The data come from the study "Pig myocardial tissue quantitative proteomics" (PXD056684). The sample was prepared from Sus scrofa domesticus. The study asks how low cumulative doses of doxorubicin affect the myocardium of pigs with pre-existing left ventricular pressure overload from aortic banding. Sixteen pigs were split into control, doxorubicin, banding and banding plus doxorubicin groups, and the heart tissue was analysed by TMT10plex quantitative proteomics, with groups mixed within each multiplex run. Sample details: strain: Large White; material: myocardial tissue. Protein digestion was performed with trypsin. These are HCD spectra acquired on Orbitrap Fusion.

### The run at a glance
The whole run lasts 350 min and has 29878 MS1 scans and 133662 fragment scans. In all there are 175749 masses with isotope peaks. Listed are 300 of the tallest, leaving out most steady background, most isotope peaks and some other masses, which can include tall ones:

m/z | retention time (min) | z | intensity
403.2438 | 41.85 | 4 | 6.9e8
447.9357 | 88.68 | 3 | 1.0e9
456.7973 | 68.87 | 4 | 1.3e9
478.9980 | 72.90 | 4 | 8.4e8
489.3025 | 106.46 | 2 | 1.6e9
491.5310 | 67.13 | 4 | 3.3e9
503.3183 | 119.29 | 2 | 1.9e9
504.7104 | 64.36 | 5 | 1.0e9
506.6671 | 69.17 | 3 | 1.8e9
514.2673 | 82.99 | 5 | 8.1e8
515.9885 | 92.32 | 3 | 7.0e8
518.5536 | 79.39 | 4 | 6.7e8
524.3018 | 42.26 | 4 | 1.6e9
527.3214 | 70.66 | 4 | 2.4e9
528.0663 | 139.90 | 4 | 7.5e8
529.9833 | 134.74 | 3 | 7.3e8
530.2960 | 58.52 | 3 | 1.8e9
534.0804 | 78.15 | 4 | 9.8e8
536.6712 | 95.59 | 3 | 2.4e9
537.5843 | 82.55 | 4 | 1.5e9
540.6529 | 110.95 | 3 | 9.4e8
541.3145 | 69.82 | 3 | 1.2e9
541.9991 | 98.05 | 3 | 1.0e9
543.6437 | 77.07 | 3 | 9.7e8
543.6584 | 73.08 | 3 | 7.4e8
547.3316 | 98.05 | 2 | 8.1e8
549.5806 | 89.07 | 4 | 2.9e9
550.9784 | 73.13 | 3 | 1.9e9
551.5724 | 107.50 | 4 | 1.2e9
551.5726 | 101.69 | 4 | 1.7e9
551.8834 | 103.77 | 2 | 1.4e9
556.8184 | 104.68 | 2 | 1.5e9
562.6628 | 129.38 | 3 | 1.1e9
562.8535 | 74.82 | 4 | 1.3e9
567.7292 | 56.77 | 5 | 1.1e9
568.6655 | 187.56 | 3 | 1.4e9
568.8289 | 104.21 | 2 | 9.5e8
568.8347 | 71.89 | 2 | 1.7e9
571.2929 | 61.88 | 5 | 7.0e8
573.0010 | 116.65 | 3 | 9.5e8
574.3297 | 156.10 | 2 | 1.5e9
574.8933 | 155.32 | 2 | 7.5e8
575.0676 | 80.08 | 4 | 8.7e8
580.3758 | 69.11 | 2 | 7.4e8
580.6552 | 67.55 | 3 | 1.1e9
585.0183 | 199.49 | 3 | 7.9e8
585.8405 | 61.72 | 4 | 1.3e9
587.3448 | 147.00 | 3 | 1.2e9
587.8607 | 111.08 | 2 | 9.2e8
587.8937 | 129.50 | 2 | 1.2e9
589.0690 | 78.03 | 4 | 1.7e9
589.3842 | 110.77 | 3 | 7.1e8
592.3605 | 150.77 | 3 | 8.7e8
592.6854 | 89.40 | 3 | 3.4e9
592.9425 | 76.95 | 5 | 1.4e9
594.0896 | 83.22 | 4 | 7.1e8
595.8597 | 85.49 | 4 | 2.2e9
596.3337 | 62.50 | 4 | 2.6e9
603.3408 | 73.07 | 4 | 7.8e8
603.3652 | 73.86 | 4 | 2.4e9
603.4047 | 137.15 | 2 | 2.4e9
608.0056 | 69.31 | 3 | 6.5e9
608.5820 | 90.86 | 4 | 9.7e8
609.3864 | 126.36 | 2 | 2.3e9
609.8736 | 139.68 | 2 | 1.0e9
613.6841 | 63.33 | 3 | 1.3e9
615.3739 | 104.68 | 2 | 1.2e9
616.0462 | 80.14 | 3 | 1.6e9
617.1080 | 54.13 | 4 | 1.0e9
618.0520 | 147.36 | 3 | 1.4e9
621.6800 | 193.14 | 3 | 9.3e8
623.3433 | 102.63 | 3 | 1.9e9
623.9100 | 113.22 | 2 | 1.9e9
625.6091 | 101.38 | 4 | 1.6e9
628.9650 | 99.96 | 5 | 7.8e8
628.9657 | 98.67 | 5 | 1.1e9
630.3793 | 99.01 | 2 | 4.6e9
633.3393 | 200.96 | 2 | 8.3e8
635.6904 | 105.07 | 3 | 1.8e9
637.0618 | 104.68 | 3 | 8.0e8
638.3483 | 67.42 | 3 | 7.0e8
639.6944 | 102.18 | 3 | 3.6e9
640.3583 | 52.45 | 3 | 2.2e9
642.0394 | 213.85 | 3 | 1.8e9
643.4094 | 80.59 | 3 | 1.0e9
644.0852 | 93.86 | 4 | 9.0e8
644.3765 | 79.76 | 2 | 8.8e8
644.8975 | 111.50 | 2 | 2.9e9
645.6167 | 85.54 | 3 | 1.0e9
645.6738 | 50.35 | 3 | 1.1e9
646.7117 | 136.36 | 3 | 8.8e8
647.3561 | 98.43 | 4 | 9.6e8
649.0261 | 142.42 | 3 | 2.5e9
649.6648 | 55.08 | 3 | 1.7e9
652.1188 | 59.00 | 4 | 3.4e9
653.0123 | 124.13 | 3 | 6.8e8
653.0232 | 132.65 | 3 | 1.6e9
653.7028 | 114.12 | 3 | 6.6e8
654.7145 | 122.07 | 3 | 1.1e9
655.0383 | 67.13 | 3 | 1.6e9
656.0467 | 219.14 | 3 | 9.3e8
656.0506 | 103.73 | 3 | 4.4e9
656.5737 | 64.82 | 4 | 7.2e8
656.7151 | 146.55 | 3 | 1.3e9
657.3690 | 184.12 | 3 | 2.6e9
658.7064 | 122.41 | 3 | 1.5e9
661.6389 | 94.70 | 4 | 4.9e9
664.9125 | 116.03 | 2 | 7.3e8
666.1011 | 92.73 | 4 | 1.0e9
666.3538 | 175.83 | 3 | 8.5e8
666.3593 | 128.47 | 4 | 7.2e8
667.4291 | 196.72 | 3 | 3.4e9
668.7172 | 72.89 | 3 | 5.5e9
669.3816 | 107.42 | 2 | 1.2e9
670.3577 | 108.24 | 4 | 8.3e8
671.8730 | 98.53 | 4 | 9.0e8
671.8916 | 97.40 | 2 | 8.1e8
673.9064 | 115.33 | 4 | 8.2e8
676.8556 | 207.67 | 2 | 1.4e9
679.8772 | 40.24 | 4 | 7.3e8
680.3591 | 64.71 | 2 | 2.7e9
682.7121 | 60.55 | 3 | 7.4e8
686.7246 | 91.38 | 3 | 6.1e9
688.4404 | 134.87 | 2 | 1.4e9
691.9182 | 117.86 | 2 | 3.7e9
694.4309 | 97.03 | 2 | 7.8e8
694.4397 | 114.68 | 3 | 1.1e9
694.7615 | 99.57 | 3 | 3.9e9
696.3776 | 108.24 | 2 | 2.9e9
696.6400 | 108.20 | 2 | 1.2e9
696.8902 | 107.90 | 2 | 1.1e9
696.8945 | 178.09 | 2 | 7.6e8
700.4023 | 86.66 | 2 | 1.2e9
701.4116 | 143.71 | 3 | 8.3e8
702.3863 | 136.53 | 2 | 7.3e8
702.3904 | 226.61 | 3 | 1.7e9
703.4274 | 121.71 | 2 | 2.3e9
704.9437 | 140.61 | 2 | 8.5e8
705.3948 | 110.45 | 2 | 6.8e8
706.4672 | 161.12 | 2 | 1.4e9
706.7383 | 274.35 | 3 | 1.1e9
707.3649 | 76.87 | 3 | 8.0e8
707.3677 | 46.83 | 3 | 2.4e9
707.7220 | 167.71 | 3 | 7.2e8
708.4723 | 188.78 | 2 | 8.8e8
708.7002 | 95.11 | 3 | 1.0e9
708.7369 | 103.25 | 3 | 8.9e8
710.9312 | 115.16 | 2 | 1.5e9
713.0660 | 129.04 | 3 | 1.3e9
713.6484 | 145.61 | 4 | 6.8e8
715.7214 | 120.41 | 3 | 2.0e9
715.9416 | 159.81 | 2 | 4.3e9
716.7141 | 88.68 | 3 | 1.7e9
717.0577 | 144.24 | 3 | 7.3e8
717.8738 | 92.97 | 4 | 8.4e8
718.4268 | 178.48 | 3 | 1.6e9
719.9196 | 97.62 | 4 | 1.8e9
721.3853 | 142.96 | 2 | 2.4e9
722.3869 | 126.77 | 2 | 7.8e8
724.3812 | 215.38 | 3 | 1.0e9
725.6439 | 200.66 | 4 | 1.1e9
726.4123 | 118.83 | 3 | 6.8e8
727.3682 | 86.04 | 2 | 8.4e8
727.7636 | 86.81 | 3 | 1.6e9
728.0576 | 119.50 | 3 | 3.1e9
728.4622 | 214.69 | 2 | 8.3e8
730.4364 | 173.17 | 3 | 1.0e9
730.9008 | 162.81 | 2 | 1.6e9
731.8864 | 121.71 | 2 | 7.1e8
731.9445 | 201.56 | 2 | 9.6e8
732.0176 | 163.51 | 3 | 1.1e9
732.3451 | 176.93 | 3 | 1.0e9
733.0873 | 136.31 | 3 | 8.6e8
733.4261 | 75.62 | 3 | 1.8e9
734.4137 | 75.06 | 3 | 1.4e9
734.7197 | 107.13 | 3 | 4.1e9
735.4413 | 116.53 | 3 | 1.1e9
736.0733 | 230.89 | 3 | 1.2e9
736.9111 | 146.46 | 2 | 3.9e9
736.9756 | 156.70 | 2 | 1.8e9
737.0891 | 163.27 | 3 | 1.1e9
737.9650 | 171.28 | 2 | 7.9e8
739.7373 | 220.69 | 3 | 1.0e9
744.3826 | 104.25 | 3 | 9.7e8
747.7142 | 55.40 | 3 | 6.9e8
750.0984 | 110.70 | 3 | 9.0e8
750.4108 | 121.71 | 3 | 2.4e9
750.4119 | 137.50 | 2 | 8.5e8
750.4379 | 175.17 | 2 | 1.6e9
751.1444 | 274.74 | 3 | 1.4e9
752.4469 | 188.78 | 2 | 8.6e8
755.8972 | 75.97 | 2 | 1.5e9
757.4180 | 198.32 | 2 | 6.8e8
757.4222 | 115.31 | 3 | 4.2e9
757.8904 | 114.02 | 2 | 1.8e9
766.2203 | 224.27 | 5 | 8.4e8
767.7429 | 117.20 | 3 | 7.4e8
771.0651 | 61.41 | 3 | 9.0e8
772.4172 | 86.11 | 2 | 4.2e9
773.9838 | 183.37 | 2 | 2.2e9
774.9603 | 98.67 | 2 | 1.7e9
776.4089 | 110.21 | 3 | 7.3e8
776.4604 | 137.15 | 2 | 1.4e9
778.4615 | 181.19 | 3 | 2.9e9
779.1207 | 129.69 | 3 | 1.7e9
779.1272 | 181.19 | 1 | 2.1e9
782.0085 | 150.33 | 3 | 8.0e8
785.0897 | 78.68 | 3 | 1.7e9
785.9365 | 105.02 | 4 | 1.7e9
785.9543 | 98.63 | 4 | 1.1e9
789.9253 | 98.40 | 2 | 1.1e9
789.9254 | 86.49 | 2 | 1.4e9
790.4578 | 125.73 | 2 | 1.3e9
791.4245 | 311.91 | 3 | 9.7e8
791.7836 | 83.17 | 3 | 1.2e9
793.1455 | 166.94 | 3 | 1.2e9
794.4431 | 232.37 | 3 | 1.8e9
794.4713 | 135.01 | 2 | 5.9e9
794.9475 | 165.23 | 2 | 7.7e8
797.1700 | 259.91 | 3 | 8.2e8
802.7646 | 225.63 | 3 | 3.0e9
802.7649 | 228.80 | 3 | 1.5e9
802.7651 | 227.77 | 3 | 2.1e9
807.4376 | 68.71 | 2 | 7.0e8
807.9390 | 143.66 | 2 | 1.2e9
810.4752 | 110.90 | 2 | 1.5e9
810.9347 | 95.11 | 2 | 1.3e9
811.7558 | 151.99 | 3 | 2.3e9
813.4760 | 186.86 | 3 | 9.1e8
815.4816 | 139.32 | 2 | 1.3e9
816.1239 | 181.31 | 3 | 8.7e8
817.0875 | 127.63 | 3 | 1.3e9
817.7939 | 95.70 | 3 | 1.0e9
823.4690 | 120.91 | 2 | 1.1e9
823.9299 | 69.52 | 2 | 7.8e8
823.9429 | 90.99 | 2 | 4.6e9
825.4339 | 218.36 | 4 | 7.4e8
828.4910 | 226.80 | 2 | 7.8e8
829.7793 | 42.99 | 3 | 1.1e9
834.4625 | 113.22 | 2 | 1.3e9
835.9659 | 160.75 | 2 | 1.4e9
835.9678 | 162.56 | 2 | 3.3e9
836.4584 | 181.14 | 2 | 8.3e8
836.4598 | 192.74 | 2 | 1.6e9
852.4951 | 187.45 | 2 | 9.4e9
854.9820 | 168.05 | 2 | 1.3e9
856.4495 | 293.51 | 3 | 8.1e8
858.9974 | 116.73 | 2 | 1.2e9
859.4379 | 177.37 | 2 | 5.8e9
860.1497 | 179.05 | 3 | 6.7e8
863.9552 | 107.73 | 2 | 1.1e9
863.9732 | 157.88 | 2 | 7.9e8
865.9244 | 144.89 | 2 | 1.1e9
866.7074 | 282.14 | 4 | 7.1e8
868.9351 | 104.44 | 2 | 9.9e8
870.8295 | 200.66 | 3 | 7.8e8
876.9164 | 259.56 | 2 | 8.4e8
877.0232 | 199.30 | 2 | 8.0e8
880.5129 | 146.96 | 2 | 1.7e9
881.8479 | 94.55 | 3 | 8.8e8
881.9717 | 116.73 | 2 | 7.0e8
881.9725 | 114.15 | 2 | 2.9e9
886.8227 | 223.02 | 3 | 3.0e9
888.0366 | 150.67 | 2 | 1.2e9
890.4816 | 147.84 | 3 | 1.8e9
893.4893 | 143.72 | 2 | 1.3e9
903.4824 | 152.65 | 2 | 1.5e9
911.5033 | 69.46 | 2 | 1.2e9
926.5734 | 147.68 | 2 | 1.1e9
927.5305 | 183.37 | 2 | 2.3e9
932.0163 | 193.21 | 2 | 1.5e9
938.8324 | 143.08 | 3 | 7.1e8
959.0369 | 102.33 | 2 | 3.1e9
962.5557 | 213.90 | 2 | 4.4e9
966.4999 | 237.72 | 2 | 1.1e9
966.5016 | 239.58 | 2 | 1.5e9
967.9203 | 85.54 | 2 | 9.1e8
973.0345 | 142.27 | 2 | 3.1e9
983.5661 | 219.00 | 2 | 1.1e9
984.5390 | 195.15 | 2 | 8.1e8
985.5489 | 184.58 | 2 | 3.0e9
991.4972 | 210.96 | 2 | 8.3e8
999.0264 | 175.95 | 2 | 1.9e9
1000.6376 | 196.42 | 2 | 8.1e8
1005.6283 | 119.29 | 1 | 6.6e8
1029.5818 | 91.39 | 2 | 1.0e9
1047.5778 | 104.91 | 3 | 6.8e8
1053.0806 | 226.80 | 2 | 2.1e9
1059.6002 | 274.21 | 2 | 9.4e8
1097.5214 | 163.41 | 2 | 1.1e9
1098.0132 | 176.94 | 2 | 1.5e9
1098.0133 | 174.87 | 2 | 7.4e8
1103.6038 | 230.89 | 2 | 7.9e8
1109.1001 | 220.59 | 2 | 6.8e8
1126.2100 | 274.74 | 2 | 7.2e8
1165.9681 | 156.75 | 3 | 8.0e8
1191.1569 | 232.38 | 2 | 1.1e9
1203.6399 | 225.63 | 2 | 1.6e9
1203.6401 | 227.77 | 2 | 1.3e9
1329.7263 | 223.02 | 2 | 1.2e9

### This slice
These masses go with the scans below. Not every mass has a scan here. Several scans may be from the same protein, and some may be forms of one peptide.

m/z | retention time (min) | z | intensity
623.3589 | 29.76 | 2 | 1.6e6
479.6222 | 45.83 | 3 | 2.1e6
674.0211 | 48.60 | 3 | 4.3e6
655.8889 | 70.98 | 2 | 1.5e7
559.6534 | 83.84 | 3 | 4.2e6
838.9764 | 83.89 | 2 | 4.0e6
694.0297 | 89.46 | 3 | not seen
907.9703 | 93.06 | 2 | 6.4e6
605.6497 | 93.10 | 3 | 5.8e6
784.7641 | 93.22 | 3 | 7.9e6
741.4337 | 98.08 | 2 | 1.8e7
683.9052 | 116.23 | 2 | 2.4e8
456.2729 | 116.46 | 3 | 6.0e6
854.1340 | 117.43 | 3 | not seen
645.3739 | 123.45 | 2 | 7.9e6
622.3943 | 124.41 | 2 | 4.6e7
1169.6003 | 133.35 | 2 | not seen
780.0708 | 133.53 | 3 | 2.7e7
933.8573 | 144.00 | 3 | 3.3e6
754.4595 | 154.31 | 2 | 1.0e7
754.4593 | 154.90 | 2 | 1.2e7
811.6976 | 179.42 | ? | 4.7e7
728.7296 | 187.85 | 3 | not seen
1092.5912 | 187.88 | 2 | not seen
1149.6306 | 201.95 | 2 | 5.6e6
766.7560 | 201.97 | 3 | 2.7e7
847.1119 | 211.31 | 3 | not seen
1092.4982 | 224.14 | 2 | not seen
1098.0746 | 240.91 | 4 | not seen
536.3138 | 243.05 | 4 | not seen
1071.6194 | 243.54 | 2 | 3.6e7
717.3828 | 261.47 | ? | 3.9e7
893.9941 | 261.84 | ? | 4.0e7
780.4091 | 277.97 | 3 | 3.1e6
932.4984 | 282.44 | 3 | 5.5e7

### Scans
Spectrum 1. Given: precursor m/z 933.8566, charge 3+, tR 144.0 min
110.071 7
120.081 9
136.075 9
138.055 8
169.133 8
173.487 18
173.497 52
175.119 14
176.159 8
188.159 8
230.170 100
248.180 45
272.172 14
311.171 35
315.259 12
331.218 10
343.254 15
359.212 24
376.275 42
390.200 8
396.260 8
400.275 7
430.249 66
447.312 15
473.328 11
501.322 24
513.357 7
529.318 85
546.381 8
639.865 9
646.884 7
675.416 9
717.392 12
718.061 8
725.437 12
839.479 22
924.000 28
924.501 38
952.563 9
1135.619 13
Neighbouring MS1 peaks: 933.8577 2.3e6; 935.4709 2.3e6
Matched peaks: y1 +K[TMT6plex] = 376.275, y2 +A = 447.312, y3 +V = 546.381, y4 +E = 675.416, y7++ +EMK[TMT6plex] = 646.884, y12++ = 924.000, y16++ = 1135.619, b1 +[TMT6plex]-E = 359.212, b2 +A = 430.249, b3 +V = 529.318, b5 +PV = 725.437, b6 +N = 839.479, b7 +I = 952.563, a1 = 331.218, a3 = 501.322, int PVN = 311.171, whole tag = 230.170, y12++ isotope = 924.501
Hits: {"[TMT6plex]-EAVPVNIPEAQEEMK[TMT6plex]EVAK[TMT6plex] as its M+1 isotope": 0.99}

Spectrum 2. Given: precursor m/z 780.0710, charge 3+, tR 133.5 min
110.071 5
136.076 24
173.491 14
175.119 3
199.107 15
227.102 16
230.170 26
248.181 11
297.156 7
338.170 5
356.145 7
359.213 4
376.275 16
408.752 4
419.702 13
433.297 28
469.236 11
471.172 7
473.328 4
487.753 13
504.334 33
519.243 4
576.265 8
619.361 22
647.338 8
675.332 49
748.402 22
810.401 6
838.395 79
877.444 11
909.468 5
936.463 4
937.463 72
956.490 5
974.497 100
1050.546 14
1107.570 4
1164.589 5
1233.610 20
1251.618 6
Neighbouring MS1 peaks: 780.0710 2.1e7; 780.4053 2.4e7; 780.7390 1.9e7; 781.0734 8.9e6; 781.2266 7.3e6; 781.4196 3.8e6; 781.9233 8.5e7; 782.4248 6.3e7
Matched peaks: y1 +K[TMT6plex] = 376.275, y2 +G = 433.297, y3 +A = 504.334, y4 +D = 619.361, y5 +E = 748.402, y6 +E = 877.444, y7 +P = 974.497, y7++ = 487.753, b1 +[TMT6plex]-E = 359.213, b2 +C[Carbamidomethyl] = 519.243, b3 +G = 576.265, b4 +V = 675.332, b5 +Y = 838.395, b6 +V = 937.463, b7 +I = 1050.546, b8 +G = 1107.570, b9 +G = 1164.589, b10 +S = 1251.618, y7-H2O = 956.490, b10-H2O = 1233.610, a4 = 647.338, a5 = 810.401, a6 = 909.468, int PE-CO = 199.107, int PE = 227.102, int PEE = 356.145, int PEED = 471.172, Y immonium = 136.076, whole tag = 230.170
Hits: {"[TMT6plex]-EC[Carbamidomethyl]GVYVIGGSIPEEDAGK[TMT6plex]": 0.99}

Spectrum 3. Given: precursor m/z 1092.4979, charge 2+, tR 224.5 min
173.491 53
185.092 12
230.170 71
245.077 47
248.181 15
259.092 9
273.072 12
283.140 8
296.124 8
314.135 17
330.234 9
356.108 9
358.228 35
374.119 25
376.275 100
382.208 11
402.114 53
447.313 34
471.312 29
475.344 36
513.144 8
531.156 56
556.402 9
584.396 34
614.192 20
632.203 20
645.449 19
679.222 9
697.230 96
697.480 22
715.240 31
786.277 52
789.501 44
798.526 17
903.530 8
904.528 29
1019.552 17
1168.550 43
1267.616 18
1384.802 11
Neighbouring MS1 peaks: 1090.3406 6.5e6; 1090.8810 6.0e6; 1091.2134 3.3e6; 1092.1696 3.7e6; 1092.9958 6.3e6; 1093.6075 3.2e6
Matched peaks: -
Hits: not identified

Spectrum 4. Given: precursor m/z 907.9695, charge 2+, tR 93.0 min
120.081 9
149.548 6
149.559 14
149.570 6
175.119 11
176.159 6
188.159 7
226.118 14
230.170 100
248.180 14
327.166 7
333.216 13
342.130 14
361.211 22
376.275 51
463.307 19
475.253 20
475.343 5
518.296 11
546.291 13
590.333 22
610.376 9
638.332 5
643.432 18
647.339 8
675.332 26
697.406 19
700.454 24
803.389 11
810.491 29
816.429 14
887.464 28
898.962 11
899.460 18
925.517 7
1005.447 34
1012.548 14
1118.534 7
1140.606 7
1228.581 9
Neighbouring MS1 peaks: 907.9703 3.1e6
Matched peaks: y1 +K[TMT6plex] = 376.275, y2 +S = 463.307, y3 +F = 610.376, y4 +S = 697.406, y5 +L = 810.491, y6 +D = 925.517, y7 +S = 1012.548, y8 +Q = 1140.606, b1 +[TMT6plex]-M = 361.211, b2 +N = 475.253, b3 +A = 546.291, b4 +E = 675.332, b5 +Q = 803.389, b7 +SD = 1005.447, b8 +L = 1118.534, a1 = 333.216, a3 = 518.296, a4 = 647.339, p-H2O++ = 898.962, p-NH3++ = 899.460, F immonium = 120.081, whole tag = 230.170
Hits: {"[TMT6plex]-MNAEQSDLSFSK[TMT6plex]": 0.99}

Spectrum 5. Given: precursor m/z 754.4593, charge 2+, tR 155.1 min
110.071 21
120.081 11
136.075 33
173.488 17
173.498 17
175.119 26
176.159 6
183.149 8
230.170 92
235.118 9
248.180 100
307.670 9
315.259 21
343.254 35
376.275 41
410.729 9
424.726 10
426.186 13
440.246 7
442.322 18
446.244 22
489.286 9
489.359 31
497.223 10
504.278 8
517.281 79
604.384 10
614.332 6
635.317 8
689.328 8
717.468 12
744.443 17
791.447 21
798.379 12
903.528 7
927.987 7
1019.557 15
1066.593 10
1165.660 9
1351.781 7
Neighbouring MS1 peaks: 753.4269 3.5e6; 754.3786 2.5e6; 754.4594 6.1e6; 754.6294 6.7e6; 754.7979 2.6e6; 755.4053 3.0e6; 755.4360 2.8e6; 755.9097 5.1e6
Matched peaks: y1 +K[TMT6plex] = 376.275, y2 +L = 489.359, y3 +D = 604.384, y4 +I = 717.468, y6 +AD = 903.528, y7 +Y = 1066.593, y8 +V = 1165.660, b1 +[TMT6plex]-I = 343.254, b2 +V = 442.322, b5 +YAD = 791.447, b7 +ID = 1019.557, a1 = 315.259, Y immonium = 136.075, whole tag = 230.170
Hits: {"[TMT6plex]-IVYADIDLK[TMT6plex]": 0.99}

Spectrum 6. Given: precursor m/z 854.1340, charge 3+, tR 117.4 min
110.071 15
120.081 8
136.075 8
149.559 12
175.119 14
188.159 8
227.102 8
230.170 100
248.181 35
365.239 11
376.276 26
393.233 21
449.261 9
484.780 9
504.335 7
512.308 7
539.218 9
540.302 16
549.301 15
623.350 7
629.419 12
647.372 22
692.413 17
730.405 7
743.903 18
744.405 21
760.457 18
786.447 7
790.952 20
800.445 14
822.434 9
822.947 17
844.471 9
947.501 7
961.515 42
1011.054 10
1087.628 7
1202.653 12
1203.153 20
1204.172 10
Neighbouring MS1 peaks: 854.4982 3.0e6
Matched peaks: y1 +K[TMT6plex] = 376.276, y2 +Q = 504.335, y4 +ST = 692.413, y7 +PGD = 961.515, y14++ = 1011.054, b1 +[TMT6plex]-Y = 393.233, b2 +F = 540.302, b8++ = 743.903, b9++ +I = 800.445, a1 = 365.239, a2 = 512.308, int PEYAEK[TMT6plex] = 947.501, F immonium = 120.081, Y immonium = 136.075, whole tag = 230.170, b8++ isotope = 744.405
Hits: {"[TMT6plex]-YFPEYAEK[TMT6plex]IPGDSTQK[TMT6plex]": 0.90}

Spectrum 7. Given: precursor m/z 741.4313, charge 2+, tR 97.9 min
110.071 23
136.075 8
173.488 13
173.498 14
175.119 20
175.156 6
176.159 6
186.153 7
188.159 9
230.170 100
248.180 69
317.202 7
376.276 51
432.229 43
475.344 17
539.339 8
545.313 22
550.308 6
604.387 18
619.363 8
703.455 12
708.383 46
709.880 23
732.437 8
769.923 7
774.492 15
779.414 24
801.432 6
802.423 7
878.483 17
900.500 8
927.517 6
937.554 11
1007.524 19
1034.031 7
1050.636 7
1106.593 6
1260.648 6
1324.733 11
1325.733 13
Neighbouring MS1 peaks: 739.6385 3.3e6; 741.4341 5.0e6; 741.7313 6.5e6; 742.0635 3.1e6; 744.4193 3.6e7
Matched peaks: y1 +K[TMT6plex] = 376.276, y2 +V = 475.344, y3 +E = 604.387, y4 +V = 703.455, y5 +A = 774.492, y6 +Y = 937.554, y7 +L = 1050.636, b1 +[TMT6plex]-S = 317.202, b2 +D = 432.229, b3 +L = 545.313, b4 +Y = 708.383, b5 +A = 779.414, b6 +V = 878.483, b7 +E = 1007.524, b8 +V = 1106.593, Y immonium = 136.075, whole tag = 230.170
Hits: {"[TMT6plex]-SDLYAVEVK[TMT6plex]": 0.99}

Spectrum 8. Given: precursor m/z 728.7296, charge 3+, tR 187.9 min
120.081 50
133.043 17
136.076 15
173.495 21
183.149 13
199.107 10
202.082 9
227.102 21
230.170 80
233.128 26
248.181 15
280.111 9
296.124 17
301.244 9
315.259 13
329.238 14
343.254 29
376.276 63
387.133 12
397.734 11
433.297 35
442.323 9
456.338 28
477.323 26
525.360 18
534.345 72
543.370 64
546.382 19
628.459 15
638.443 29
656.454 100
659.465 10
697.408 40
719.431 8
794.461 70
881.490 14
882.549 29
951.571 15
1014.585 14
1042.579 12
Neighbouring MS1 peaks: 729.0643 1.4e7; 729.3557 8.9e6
Matched peaks: y1 +K[TMT6plex] = 376.276, y2 +T = 477.323, y3 +G = 534.345, y4 +Y = 697.408, y5 +P = 794.461, y5++ = 397.734, y6 +S = 881.490, b1 +[TMT6plex]-I = 343.254, b2 +I = 456.338, b3 +S = 543.370, b4 +L = 656.454, b6 +PE = 882.549, b7 +C[Carbamidomethyl] = 1042.579, b3-H2O = 525.360, b4-H2O = 638.443, a1 = 315.259, a4 = 628.459, a7 = 1014.585, int PE-CO = 199.107, int NS = 202.082, int PE = 227.102, int PEC[Carbamidomethyl] = 387.133, F immonium = 120.081, C(cam) immonium = 133.043, Y immonium = 136.076, whole tag = 230.170
Hits: {"[TMT6plex]-IISLPEC[Carbamidomethyl]FNSPYGTK[TMT6plex]": 0.99}

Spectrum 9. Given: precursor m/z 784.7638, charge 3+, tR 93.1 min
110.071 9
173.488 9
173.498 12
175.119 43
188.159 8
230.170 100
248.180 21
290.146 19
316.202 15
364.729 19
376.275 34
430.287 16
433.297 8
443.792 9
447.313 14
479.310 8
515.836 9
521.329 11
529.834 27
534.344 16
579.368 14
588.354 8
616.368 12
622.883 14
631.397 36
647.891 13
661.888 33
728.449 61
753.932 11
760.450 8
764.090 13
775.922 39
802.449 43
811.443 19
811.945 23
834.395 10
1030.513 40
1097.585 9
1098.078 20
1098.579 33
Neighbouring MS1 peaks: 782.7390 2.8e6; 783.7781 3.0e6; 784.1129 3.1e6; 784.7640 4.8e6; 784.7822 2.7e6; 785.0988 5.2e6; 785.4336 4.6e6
Matched peaks: y1 +R = 175.119, y2 +D = 290.146, y8 = 834.395, y10 +PV = 1030.513, y12++ +YK[TMT6plex] = 775.922, b2 +[TMT6plex]-SL = 430.287, b4 +TG = 588.354, b6 +VD = 802.449, b8++ +YK[TMT6plex] = 661.888, whole tag = 230.170
Hits: {"[TMT6plex]-SLTGVDYK[TMT6plex]PVSVTGAEDR": 0.90}

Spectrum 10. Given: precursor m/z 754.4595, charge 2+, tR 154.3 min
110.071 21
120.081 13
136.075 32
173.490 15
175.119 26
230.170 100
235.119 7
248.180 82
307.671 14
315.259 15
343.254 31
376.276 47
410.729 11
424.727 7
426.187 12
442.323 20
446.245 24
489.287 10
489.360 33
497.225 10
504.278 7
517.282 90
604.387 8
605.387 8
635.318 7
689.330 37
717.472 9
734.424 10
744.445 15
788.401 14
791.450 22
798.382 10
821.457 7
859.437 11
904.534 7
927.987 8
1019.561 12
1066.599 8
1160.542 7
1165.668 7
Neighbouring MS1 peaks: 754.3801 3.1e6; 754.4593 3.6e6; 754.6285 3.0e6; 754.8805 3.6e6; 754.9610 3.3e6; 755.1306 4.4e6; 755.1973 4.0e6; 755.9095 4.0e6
The same precursor as scan 5. Recurring here: that scan's b5, b7, y1, y2, y3, y4, y7 and y8.
Matched peaks: y1 +K[TMT6plex] = 376.276, y2 +L = 489.360, y3 +D = 604.387, y4 +I = 717.472, y7 +YAD = 1066.599, y8 +V = 1165.668, b1 +[TMT6plex]-I = 343.254, b2 +V = 442.323, b3 +Y = 605.387, b5 +AD = 791.450, b6 +I = 904.534, b7 +D = 1019.561, a1 = 315.259, Y immonium = 136.075, whole tag = 230.170
Hits: {"[TMT6plex]-IVYADIDLK[TMT6plex]": 0.99}

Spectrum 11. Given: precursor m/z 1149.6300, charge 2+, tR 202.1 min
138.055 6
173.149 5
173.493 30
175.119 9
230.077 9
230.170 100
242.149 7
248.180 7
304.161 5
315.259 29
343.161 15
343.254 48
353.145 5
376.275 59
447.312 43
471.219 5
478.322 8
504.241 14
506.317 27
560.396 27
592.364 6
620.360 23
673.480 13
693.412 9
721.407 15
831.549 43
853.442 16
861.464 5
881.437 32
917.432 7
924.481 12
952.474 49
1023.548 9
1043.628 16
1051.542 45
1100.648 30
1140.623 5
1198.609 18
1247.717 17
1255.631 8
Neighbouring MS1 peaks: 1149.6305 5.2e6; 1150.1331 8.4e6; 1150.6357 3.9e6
Matched peaks: y1 +K[TMT6plex] = 376.275, y2 +A = 447.312, y3 +L = 560.396, y4 +L = 673.480, y6 +GT = 831.549, y8 +PD = 1043.628, y9 +G = 1100.648, y10 +F = 1247.717, b1 +[TMT6plex]-L = 343.254, b2 +Y = 506.317, b3 +N = 620.360, b4 +T = 721.407, b5 +C[Carbamidomethyl] = 881.437, b6 +A = 952.474, b7 +V = 1051.542, b8 +F = 1198.609, b9 +G = 1255.631, a1 = 315.259, a2 = 478.322, a3 = 592.364, a4 = 693.412, a5 = 853.442, a6 = 924.481, a7 = 1023.548, p-H2O++ = 1140.623, whole tag = 230.170
Hits: {"[TMT6plex]-LYNTC[Carbamidomethyl]AVFGPDGTLLAK[TMT6plex]": 0.99}

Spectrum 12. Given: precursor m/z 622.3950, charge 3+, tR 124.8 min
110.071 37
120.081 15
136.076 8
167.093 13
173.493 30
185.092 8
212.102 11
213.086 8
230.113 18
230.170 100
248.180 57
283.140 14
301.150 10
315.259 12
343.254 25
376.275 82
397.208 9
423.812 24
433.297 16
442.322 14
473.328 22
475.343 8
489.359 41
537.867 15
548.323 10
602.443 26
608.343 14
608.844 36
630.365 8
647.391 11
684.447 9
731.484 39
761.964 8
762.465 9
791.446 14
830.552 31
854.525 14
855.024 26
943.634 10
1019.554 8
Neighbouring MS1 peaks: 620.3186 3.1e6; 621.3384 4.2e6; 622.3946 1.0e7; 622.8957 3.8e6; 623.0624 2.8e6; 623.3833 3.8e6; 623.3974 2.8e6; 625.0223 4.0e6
Against scan 10, the neutral mass is about 357.26 Da heavier. The peaks in common include scan 10's b1, b2, b5, b7 and y1.
Matched peaks: y1 +K[TMT6plex] = 376.275, y3++ +LK[TMT6plex] = 423.812, y5++ +ID = 537.867, y9++ = 761.964, b1 +[TMT6plex]-I = 343.254, b2 +V = 442.322, b5 +YAD = 791.446, b7 +ID = 1019.554, y4-H2O = 943.634, a1 = 315.259, Y immonium = 136.076, whole tag = 230.170, y9++ isotope = 762.465
Hits: {"[TMT6plex]-IVYADIDLK[TMT6plex]K[TMT6plex]": 0.98}

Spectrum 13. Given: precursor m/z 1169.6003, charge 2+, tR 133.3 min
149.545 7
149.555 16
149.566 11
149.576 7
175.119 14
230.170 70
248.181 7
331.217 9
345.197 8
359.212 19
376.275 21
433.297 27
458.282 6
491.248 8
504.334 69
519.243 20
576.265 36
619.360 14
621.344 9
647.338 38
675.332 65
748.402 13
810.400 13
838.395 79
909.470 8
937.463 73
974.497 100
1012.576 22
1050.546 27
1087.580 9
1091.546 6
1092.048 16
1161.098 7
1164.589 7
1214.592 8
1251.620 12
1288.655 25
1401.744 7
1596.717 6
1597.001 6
The same neutral mass as scan 2, at another charge and at about the same time. The peaks in common include that scan's b9, b10, y1, y2, y3, y4, y5 and y7.
Matched peaks: y1 +K[TMT6plex] = 376.275, y2 +G = 433.297, y3 +A = 504.334, y4 +D = 619.360, y5 +E = 748.402, y7 +PE = 974.497, y8 +I = 1087.580, y11 +GGS = 1288.655, y12 +I = 1401.744, b1 +[TMT6plex]-E = 359.212, b2 +C[Carbamidomethyl] = 519.243, b3 +G = 576.265, b4 +V = 675.332, b5 +Y = 838.395, b6 +V = 937.463, b7 +I = 1050.546, b9 +GG = 1164.589, b10 +S = 1251.620, a1 = 331.217, a2 = 491.248, a4 = 647.338, a5 = 810.400, a6 = 909.470, p-NH3++ = 1161.098, whole tag = 230.170
Hits: {"[TMT6plex]-EC[Carbamidomethyl]GVYVIGGSIPEEDAGK[TMT6plex]": 0.99}

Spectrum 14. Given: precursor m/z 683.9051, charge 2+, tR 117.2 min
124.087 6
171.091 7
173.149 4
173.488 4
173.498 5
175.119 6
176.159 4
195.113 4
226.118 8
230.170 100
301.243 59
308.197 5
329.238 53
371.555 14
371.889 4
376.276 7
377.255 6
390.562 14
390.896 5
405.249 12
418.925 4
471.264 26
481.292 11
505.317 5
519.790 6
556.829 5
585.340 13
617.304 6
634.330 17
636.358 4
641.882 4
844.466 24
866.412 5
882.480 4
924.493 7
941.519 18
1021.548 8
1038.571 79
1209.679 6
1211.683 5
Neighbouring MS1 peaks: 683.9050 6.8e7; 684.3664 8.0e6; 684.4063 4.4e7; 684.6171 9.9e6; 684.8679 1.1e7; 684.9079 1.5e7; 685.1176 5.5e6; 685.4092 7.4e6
Matched peaks: y1 +R = 175.119, y5 = 634.330, y7 +PL = 844.466, y8 +P = 941.519, y8++ = 471.264, y9 +P = 1038.571, y9++ = 519.790, b1 +[TMT6plex]-V = 329.238, y5-NH3 = 617.304, y8-NH3 = 924.493, y9-NH3 = 1021.548, a1 = 301.243, int PP = 195.113, int PQ = 226.118, int PPL = 308.197, int PPPL = 405.249, whole tag = 230.170
Hits: {"[TMT6plex]-VPPPLPQFSR": 0.99}

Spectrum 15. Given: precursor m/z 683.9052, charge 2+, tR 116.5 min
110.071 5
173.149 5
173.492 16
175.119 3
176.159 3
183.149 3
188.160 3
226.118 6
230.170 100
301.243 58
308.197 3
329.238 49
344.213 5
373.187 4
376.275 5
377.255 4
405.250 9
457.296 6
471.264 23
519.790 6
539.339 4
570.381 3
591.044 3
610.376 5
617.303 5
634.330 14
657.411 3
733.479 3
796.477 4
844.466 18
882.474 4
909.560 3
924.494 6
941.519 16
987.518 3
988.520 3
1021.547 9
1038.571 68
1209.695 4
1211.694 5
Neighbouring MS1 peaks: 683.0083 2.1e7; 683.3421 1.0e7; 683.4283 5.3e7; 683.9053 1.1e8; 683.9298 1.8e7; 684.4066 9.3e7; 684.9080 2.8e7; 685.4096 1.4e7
The same precursor as scan 14. Recurring here: scan 14's b1, y1, y5, y7, y8, y8++, y9 and y9++.
Matched peaks: y1 +R = 175.119, y5 = 634.330, y7 +PL = 844.466, y8 +P = 941.519, y8++ = 471.264, y9 +P = 1038.571, y9++ = 519.790, b1 +[TMT6plex]-V = 329.238, b5 = 733.479, y5-NH3 = 617.303, y8-NH3 = 924.494, y9-NH3 = 1021.547, a1 = 301.243, int PQ = 226.118, int PPL = 308.197, int PQF = 373.187, int PPPL = 405.250, whole tag = 230.170
Hits: {"[TMT6plex]-VPPPLPQFSR": 0.99}

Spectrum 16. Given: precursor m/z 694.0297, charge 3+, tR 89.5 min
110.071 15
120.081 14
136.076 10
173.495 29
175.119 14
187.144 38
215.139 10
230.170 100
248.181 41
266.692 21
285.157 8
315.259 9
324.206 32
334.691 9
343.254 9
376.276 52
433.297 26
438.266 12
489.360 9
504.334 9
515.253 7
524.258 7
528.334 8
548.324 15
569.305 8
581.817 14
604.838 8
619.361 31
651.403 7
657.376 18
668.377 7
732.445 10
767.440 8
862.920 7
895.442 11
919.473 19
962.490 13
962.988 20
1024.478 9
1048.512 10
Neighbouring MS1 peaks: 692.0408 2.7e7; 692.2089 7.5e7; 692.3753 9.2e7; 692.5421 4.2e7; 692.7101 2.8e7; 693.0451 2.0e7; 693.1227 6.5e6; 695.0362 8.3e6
Matched peaks: y1 +K[TMT6plex] = 376.276, y2 +Q = 504.334, y3 +F = 651.403, b2 +[TMT6plex]-AH = 438.266, b3 +M = 569.305, b3++ = 285.157, b4 +V = 668.377, b4++ = 334.691, b5 +V = 767.440, H immonium = 110.071, F immonium = 120.081, whole tag = 230.170
Hits: {"[TMT6plex]-AHMVVANTMEDFQK[TMT6plex] as its M+1 isotope": 0.98}

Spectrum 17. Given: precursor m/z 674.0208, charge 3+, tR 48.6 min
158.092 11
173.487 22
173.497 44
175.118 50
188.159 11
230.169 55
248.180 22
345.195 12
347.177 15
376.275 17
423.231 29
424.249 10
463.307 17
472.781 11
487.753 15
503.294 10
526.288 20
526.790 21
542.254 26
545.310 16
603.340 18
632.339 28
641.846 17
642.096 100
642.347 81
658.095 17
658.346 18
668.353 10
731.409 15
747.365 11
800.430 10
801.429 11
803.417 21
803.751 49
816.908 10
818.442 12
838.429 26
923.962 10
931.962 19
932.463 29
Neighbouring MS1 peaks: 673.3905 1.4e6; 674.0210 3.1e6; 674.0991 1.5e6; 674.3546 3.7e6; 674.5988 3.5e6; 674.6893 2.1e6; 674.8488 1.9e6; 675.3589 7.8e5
Matched peaks: y1 +R = 175.118, y4 +NTL = 503.294, y7++ +GRE = 423.231, y8++ +E = 487.753, y15++ = 838.429, b1 +[TMT6plex]-D = 345.195, b3 +TV = 545.310, b4 +S = 632.339, b5 +V = 731.409, b6 +S = 818.442, y1-NH3 = 158.092, b6-H2O = 800.430, whole tag = 230.169
Hits: {"[TMT6plex]-DTVSVSVEEGRENTLR": 0.99}

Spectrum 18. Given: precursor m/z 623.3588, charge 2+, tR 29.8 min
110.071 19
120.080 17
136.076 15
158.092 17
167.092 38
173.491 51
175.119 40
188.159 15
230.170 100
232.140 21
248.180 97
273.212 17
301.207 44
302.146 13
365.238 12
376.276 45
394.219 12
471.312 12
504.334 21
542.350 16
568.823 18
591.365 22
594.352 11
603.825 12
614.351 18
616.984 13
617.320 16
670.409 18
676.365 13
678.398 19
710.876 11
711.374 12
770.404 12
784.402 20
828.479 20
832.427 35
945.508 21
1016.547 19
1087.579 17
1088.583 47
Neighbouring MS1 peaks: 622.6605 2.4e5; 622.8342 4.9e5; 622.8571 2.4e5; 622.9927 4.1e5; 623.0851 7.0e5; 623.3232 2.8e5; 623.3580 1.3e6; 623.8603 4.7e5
Matched peaks: y1 +R = 175.119, y9 = 832.427, y10 +L = 945.508, b1 +[TMT6plex]-A = 301.207, b3 +LG = 471.312, b4 +A = 542.350, b5 +Q = 670.409, b7 +AS = 828.479, y1-NH3 = 158.092, y3-NH3 = 302.146, a1 = 273.212, p-H2O++ = 614.351, whole tag = 230.170
Hits: {"[TMT6plex]-ALGAQASVGSR": 0.99}

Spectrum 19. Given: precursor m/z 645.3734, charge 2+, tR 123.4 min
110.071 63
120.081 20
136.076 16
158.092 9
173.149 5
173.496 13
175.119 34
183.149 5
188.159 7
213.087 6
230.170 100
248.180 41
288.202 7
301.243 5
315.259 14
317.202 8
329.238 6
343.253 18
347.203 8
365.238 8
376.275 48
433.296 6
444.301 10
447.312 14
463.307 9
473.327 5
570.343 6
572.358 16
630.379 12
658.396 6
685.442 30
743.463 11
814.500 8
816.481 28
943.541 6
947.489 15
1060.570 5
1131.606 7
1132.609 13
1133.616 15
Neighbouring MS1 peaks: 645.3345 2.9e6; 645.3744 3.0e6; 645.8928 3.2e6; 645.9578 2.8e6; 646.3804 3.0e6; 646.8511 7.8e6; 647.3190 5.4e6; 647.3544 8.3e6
Matched peaks: y1 +R = 175.119, y3 +TA = 347.203, y8 = 947.489, b1 +[TMT6plex]-I = 343.253, b2 +T = 444.301, b3 +W = 630.379, b4 +L = 743.463, b5 +A = 814.500, b6 +E = 943.541, y1-NH3 = 158.092, a1 = 315.259, whole tag = 230.170
Hits: {"[TMT6plex]-ITWLAETAR": 0.99}

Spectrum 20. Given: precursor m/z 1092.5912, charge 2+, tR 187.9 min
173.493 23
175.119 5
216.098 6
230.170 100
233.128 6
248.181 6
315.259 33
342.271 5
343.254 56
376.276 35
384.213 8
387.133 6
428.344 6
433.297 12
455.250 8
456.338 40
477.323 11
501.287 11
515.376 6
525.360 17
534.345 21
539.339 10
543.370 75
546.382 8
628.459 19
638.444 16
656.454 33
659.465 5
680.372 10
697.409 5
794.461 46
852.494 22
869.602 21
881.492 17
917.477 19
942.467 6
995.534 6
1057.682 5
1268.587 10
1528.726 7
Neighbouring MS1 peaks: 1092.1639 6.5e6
The same neutral mass as scan 8, at another charge and at about the same time. Recurring here: scan 8's b3, b4, y1, y2, y3, y4, y5 and y6.
Matched peaks: y1 +K[TMT6plex] = 376.276, y2 +T = 477.323, y3 +G = 534.345, y4 +Y = 697.409, y5 +P = 794.461, y6 +S = 881.492, y7 +N = 995.534, y11 = 1528.726, b1 +[TMT6plex]-I = 343.254, b2 +I = 456.338, b3 +S = 543.370, b4 +L = 656.454, b3-H2O = 525.360, b4-H2O = 638.444, a1 = 315.259, a2 = 428.344, a3 = 515.376, a4 = 628.459, int PEC[Carbamidomethyl] = 387.133, whole tag = 230.170
Hits: {"[TMT6plex]-IISLPEC[Carbamidomethyl]FNSPYGTK[TMT6plex]": 0.99}

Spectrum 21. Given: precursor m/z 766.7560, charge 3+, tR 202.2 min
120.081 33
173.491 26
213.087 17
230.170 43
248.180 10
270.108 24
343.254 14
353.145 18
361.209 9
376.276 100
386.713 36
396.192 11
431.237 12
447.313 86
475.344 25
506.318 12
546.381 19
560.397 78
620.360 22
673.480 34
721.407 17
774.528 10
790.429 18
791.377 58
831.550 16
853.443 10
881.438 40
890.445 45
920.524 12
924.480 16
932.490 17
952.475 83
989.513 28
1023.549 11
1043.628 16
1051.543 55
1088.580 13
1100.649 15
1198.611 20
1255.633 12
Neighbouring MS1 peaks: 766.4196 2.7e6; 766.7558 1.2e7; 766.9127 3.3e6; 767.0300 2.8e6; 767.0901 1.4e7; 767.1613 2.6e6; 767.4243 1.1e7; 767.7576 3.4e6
The same neutral mass as scan 11, in a different charge state and at about the same time. The peaks in common include scan 11's b9, y1, y2, y3, y4, y6, y8 and y9.
Matched peaks: y1 +K[TMT6plex] = 376.276, y2 +A = 447.313, y3 +L = 560.397, y4 +L = 673.480, y5 +T = 774.528, y6 +G = 831.550, y8 +PD = 1043.628, y9 +G = 1100.649, b1 +[TMT6plex]-L = 343.254, b2 +Y = 506.318, b3 +N = 620.360, b4 +T = 721.407, b5 +C[Carbamidomethyl] = 881.438, b6 +A = 952.475, b7 +V = 1051.543, b8 +F = 1198.611, b9 +G = 1255.633, a5 = 853.443, a6 = 924.480, a7 = 1023.549, int PD = 213.087, int GPD = 270.108, F immonium = 120.081, whole tag = 230.170
Hits: {"[TMT6plex]-LYNTC[Carbamidomethyl]AVFGPDGTLLAK[TMT6plex]": 0.99}

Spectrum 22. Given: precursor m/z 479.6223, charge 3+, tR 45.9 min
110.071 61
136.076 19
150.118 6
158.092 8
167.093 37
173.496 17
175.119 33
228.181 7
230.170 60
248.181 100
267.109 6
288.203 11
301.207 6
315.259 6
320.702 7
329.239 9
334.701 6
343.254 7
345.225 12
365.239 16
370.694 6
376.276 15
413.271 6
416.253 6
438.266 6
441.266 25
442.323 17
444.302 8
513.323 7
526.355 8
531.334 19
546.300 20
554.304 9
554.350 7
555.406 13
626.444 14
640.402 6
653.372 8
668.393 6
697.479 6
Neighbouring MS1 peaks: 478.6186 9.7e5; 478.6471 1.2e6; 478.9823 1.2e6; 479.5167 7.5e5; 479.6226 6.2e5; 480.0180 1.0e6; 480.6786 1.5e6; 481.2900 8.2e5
Matched peaks: y1 +R = 175.119, y2 +L = 288.203, y5 +GNS = 546.300, y6++ +H[Carbamidomethyl] = 370.694, b1 +[TMT6plex]-V = 329.239, b2 +L = 442.323, b3 +I = 555.406, b4 +A = 626.444, b5 +A = 697.479, y1-NH3 = 158.092, H immonium = 110.071, whole tag = 230.170
Hits: {"[TMT6plex]-VLIAAH[Carbamidomethyl]GNSLR": 0.75, "other": 0.25}

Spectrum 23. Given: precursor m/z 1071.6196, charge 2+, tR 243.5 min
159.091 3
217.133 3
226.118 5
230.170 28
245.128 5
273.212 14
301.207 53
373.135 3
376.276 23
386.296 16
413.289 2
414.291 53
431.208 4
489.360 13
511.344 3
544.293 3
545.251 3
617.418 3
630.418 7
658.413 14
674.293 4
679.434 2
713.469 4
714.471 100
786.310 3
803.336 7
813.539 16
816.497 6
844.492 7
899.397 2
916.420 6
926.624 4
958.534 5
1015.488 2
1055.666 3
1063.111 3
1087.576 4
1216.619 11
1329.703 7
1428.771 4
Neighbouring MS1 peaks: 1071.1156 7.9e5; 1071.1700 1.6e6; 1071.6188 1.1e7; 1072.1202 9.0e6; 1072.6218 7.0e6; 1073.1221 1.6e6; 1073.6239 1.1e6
Matched peaks: y1 +K[TMT6plex] = 376.276, y2 +I = 489.360, y3 +Q = 617.418, y4 +P = 714.471, y5 +V = 813.539, y6 +I = 926.624, y7 +E = 1055.666, b1 +[TMT6plex]-A = 301.207, b2 +L = 414.291, b3 +P = 511.344, b4 +F = 658.413, b5 +W = 844.492, b6 +N = 958.534, b7 +E = 1087.576, b8 +E = 1216.619, b9 +I = 1329.703, b10 +V = 1428.771, a1 = 273.212, a2 = 386.296, a4 = 630.418, a5 = 816.497, p-NH3++ = 1063.111, int PF-CO = 217.133, int PQ = 226.118, int PF = 245.128, int NEE = 373.135, int PFW = 431.208, int LPFW = 544.293, int PFWN = 545.251, int PFWNE = 674.293, int PFWNEE = 803.336, W immonium = 159.091, whole tag = 230.170
Hits: {"[TMT6plex]-ALPFWNEEIVPQIK[TMT6plex]": 0.99}

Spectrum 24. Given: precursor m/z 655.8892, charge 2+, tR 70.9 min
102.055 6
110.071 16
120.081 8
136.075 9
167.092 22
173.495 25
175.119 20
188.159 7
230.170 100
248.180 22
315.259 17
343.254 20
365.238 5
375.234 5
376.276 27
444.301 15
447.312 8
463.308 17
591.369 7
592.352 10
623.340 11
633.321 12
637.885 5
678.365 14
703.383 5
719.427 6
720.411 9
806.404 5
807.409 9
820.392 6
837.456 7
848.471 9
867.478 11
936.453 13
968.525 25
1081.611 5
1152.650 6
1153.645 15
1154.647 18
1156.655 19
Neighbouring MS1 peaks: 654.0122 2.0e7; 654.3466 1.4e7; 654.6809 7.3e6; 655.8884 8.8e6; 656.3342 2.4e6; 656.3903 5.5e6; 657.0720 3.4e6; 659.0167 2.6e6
Matched peaks: y1 +K[TMT6plex] = 376.276, y2 +S = 463.308, y3 +E = 592.352, y4 +Q = 720.411, y5 +F = 867.478, y6 +T = 968.525, b1 +[TMT6plex]-I = 343.254, b2 +T = 444.301, b3 +F = 591.369, b4 +Q = 719.427, b5 +E = 848.471, y4-NH3 = 703.383, a1 = 315.259, E immonium = 102.055, F immonium = 120.081, whole tag = 230.170
Hits: {"[TMT6plex]-ITFQESK[TMT6plex]": 0.99}
Probably co-isolated: [TMT6plex]-GYLDEELSR, 2+, precursor 655.84. Ions: y1 = 175.119, y3 = 375.234, y5 = 633.321, b4 = 678.365, b5 = 807.409, b6 = 936.453

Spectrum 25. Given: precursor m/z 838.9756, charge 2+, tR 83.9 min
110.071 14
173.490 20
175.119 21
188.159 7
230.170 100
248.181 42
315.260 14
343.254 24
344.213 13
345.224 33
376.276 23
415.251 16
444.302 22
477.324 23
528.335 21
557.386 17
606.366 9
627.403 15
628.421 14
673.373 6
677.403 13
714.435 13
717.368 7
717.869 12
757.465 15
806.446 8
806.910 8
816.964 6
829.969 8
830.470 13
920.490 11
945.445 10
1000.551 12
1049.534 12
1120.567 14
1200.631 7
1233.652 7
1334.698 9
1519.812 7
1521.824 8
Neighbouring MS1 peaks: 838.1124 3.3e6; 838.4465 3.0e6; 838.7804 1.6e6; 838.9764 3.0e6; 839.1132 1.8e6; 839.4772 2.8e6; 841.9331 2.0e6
Matched peaks: y1 +K[TMT6plex] = 376.276, y2 +T = 477.324, y3 +E = 606.366, y4 +A = 677.403, y5 +E = 806.446, y6 +N = 920.490, y7 +E = 1049.534, y8 +A = 1120.567, y9 +L = 1233.652, y10 +T = 1334.698, b1 +[TMT6plex]-L = 343.254, b2 +T = 444.302, b3 +L = 557.386, b4 +A = 628.421, b5 +E = 757.465, b7 +NE = 1000.551, b9 +AE = 1200.631, a1 = 315.260, p-H2O++ = 829.969, p-NH3++ = 830.470, whole tag = 230.170
Hits: {"[TMT6plex]-LTLAENEAETK[TMT6plex]": 0.99}

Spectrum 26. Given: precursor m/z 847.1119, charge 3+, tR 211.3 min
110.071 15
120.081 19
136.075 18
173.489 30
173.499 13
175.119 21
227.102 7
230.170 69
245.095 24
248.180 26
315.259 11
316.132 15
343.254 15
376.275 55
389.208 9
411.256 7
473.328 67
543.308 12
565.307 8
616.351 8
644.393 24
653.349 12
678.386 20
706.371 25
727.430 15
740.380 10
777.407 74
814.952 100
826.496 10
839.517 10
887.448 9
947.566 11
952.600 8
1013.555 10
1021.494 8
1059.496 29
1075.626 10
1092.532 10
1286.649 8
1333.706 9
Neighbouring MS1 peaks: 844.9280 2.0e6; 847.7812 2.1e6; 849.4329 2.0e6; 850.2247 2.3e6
Matched peaks: -
Hits: no peptide assigned
Seems to contain ions of: [TMT6plex]-QGQYAPM[Oxidation]AIEEQVAVIYAGVR, 3+, precursor 846.78. Ions: y1 = 175.119, b3 = 543.308, y5 = 565.307, b4 = 706.371, b5 = 777.407, y9 = 947.566, b7 = 1021.494, y10 = 1075.626, b8 = 1092.532, y12 = 1333.706

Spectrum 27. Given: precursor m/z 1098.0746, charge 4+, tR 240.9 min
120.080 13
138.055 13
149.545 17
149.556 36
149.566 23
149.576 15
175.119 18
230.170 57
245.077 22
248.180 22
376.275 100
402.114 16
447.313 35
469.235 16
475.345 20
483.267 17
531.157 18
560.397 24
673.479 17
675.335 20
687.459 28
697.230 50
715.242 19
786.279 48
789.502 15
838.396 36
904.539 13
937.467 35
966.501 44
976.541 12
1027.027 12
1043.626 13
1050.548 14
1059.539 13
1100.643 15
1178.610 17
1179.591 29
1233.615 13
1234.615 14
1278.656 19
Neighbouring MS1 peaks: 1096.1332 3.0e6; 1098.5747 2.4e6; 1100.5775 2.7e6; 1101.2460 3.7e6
Matched peaks: y1 +K[TMT6plex] = 376.275, y2 +A = 447.313, y3 +L = 560.397, y4 +L = 673.479, y8 = 1043.626, y9 +G = 1100.643, b4 = 675.335, b5 +Y = 838.396, b6 +V = 937.467, b7 +I = 1050.548, b10-H2O = 1233.615, F immonium = 120.080, whole tag = 230.170, b10-H2O isotope = 1234.615
Hits: {"[TMT6plex]-EC[Carbamidomethyl]GVYVIGGSIPEEDAGK[TMT6plex]LYNTC[Carbamidomethyl]AVFGPDGTLLAK[TMT6plex] as its M+1 isotope": 0.90}

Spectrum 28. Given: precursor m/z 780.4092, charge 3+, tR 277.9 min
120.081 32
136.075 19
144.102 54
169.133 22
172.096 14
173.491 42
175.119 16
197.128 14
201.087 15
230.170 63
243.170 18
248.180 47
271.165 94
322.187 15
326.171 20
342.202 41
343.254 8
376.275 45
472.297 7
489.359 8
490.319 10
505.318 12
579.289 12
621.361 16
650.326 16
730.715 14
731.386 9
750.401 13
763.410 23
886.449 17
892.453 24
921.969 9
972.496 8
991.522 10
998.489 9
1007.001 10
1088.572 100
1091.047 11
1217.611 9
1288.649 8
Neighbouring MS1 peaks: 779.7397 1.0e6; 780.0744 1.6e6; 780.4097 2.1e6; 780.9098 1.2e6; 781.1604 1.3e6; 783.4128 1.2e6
Matched peaks: y1 +K[TMT6plex] = 376.275, y11 = 1288.649, y5-NH3 = 731.386, y9-NH3++ = 579.289, Y immonium = 136.075, whole tag = 230.170
Hits: {"[TMT6plex]-EC[Carbamidomethyl]GVYVIGGSIPEEDAGK[TMT6plex] as its M+1 isotope": 0.40, "other": 0.60}

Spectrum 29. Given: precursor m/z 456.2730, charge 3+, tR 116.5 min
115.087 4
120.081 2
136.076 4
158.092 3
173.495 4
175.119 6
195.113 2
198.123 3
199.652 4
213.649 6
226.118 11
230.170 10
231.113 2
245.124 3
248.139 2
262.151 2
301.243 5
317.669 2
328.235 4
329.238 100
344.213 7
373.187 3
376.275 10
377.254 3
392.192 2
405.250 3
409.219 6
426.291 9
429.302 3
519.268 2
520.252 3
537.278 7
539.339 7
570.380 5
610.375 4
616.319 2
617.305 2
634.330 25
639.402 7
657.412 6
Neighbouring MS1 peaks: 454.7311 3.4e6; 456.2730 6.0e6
The same neutral mass as scan 15, at another charge and at about the same time. The peaks in common include that scan's b1, y1 and y5.
Matched peaks: y1 +R = 175.119, y2 +S = 262.151, y3 +F = 409.219, y4 +Q = 537.278, y5 +P = 634.330, y5++ = 317.669, b1 +[TMT6plex]-V = 329.238, b2 +P = 426.291, y1-NH3 = 158.092, y2-NH3 = 245.124, y3-NH3 = 392.192, y4-H2O = 519.268, y4-NH3 = 520.252, y5-H2O = 616.319, y5-NH3 = 617.305, a1 = 301.243, int PP = 195.113, int PQ-CO = 198.123, int PQ = 226.118, int PQF = 373.187, int PPPL = 405.250, F immonium = 120.081, whole tag = 230.170
Hits: {"[TMT6plex]-VPPPLPQFSR": 0.99}

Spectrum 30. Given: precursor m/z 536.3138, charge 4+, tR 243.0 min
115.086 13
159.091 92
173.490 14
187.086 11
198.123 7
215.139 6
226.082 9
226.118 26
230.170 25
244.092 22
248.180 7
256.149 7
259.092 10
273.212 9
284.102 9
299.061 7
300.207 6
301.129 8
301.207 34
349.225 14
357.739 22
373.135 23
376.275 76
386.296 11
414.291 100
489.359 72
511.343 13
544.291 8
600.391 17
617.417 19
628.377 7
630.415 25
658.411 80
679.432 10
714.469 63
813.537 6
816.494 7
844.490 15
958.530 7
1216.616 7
Same neutral mass as scan 23, at another charge and at about the same time. The peaks in common include scan 23's b5, b6, b8, y1, y2, y3, y4 and y5.
Matched peaks: y1 +K[TMT6plex] = 376.275, y2 +I = 489.359, y3 +Q = 617.417, y4 +P = 714.469, y4++ = 357.739, y5 +V = 813.537, b1 +[TMT6plex]-A = 301.207, b2 +L = 414.291, b3 +P = 511.343, b4 +F = 658.411, b5 +W = 844.490, b6 +N = 958.530, b8 +EE = 1216.616, y3-NH3 = 600.391, y4-NH3++ = 349.225, a1 = 273.212, a2 = 386.296, a4 = 630.415, a5 = 816.494, int PQ-CO = 198.123, int NE-H2O = 226.082, int PQ = 226.118, int NE = 244.092, int EE = 259.092, int WN = 301.129, int NEE = 373.135, int LPFW = 544.291, W immonium = 159.091, whole tag = 230.170
Hits: {"[TMT6plex]-ALPFWNEEIVPQIK[TMT6plex]": 0.99}

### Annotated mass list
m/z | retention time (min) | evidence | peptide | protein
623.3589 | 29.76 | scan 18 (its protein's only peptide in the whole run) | [TMT6plex]-ALGAQASVGSR | BRISC and BRCA1-A complex member 1 (A0A4X1UIZ7) (rests on one peptide)
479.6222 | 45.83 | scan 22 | [TMT6plex]-VLIAAH[Carbamidomethyl]GNSLR (uncertain) | PGAM1, if the peptide is right
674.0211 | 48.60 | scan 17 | [TMT6plex]-DTVSVSVEEGRENTLR | EPRS1
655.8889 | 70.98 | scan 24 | [TMT6plex]-ITFQESK[TMT6plex] | Omega-amidase NIT2 (A0A8D1E837)
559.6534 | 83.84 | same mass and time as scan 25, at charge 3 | [TMT6plex]-LTLAENEAETK[TMT6plex] | EPRS1
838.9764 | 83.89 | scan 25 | [TMT6plex]-LTLAENEAETK[TMT6plex] | EPRS1
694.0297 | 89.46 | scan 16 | [TMT6plex]-AHMVVANTMEDFQK[TMT6plex] as its M+1 isotope | EPRS1
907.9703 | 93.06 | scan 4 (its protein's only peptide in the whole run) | [TMT6plex]-MNAEQSDLSFSK[TMT6plex] | B2M (rests on one peptide)
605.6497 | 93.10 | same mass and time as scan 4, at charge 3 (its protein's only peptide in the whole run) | [TMT6plex]-MNAEQSDLSFSK[TMT6plex] | B2M (rests on one peptide)
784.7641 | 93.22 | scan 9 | [TMT6plex]-SLTGVDYK[TMT6plex]PVSVTGAEDR | EPRS1
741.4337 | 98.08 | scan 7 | [TMT6plex]-SDLYAVEVK[TMT6plex] | Omega-amidase NIT2 (A0A8D1E837)
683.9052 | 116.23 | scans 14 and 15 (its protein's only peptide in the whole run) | [TMT6plex]-VPPPLPQFSR | CKMT2 (rests on one peptide)
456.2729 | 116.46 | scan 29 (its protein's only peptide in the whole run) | [TMT6plex]-VPPPLPQFSR | CKMT2 (rests on one peptide)
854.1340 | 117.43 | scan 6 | [TMT6plex]-YFPEYAEK[TMT6plex]IPGDSTQK[TMT6plex] | Omega-amidase NIT2 (A0A8D1E837)
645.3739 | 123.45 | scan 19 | [TMT6plex]-ITWLAETAR | EPRS1
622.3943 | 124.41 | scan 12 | [TMT6plex]-IVYADIDLK[TMT6plex]K[TMT6plex] | Omega-amidase NIT2 (A0A8D1E837)
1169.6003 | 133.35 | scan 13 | [TMT6plex]-EC[Carbamidomethyl]GVYVIGGSIPEEDAGK[TMT6plex] | Omega-amidase NIT2 (A0A8D1E837)
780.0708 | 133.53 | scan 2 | [TMT6plex]-EC[Carbamidomethyl]GVYVIGGSIPEEDAGK[TMT6plex] | Omega-amidase NIT2 (A0A8D1E837)
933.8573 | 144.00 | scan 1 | [TMT6plex]-EAVPVNIPEAQEEMK[TMT6plex]EVAK[TMT6plex] as its M+1 isotope | EPRS1
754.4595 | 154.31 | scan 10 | [TMT6plex]-IVYADIDLK[TMT6plex] | Omega-amidase NIT2 (A0A8D1E837)
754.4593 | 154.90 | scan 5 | [TMT6plex]-IVYADIDLK[TMT6plex] | Omega-amidase NIT2 (A0A8D1E837)
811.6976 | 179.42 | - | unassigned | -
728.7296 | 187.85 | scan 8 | [TMT6plex]-IISLPEC[Carbamidomethyl]FNSPYGTK[TMT6plex] | Omega-amidase NIT2 (A0A8D1E837)
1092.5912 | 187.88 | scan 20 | [TMT6plex]-IISLPEC[Carbamidomethyl]FNSPYGTK[TMT6plex] | Omega-amidase NIT2 (A0A8D1E837)
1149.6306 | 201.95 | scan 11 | [TMT6plex]-LYNTC[Carbamidomethyl]AVFGPDGTLLAK[TMT6plex] | Omega-amidase NIT2 (A0A8D1E837)
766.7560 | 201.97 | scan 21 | [TMT6plex]-LYNTC[Carbamidomethyl]AVFGPDGTLLAK[TMT6plex] | Omega-amidase NIT2 (A0A8D1E837)
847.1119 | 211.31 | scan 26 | unassigned | -
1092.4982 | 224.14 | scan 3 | unassigned | -
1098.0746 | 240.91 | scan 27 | [TMT6plex]-EC[Carbamidomethyl]GVYVIGGSIPEEDAGK[TMT6plex]LYNTC[Carbamidomethyl]AVFGPDGTLLAK[TMT6plex] as its M+1 isotope | Omega-amidase NIT2 (A0A8D1E837)
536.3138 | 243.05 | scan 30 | [TMT6plex]-ALPFWNEEIVPQIK[TMT6plex] | PGAM1
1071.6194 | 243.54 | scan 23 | [TMT6plex]-ALPFWNEEIVPQIK[TMT6plex] | PGAM1
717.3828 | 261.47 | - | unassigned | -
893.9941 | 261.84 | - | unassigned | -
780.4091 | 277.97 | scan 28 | [TMT6plex]-EC[Carbamidomethyl]GVYVIGGSIPEEDAGK[TMT6plex] as its M+1 isotope (only a guess) | Omega-amidase NIT2 (A0A8D1E837), if the peptide is right
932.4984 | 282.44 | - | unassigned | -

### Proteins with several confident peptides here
- Scans 1, 9, 16, 17, 19 and 25: 6 peptides of Bifunctional glutamate/proline--tRNA ligase (EPRS1, A0A8D1MZQ5). These scans cover residues 51-66, 546-564, 639-647, 976-993, 1422-1432 and 1454-1467 of its 1544 residues.
- Scans 2, 5, 6, 7, 8, 10, 11, 12, 13, 20, 21, 24 and 27: 9 peptides of Omega-amidase NIT2 (A0A8D1E837). These scans cover residues 49-79, 86-120, 135-141, 252-261 and 277-285 of its 287 residues. Scan 28 may belong here too.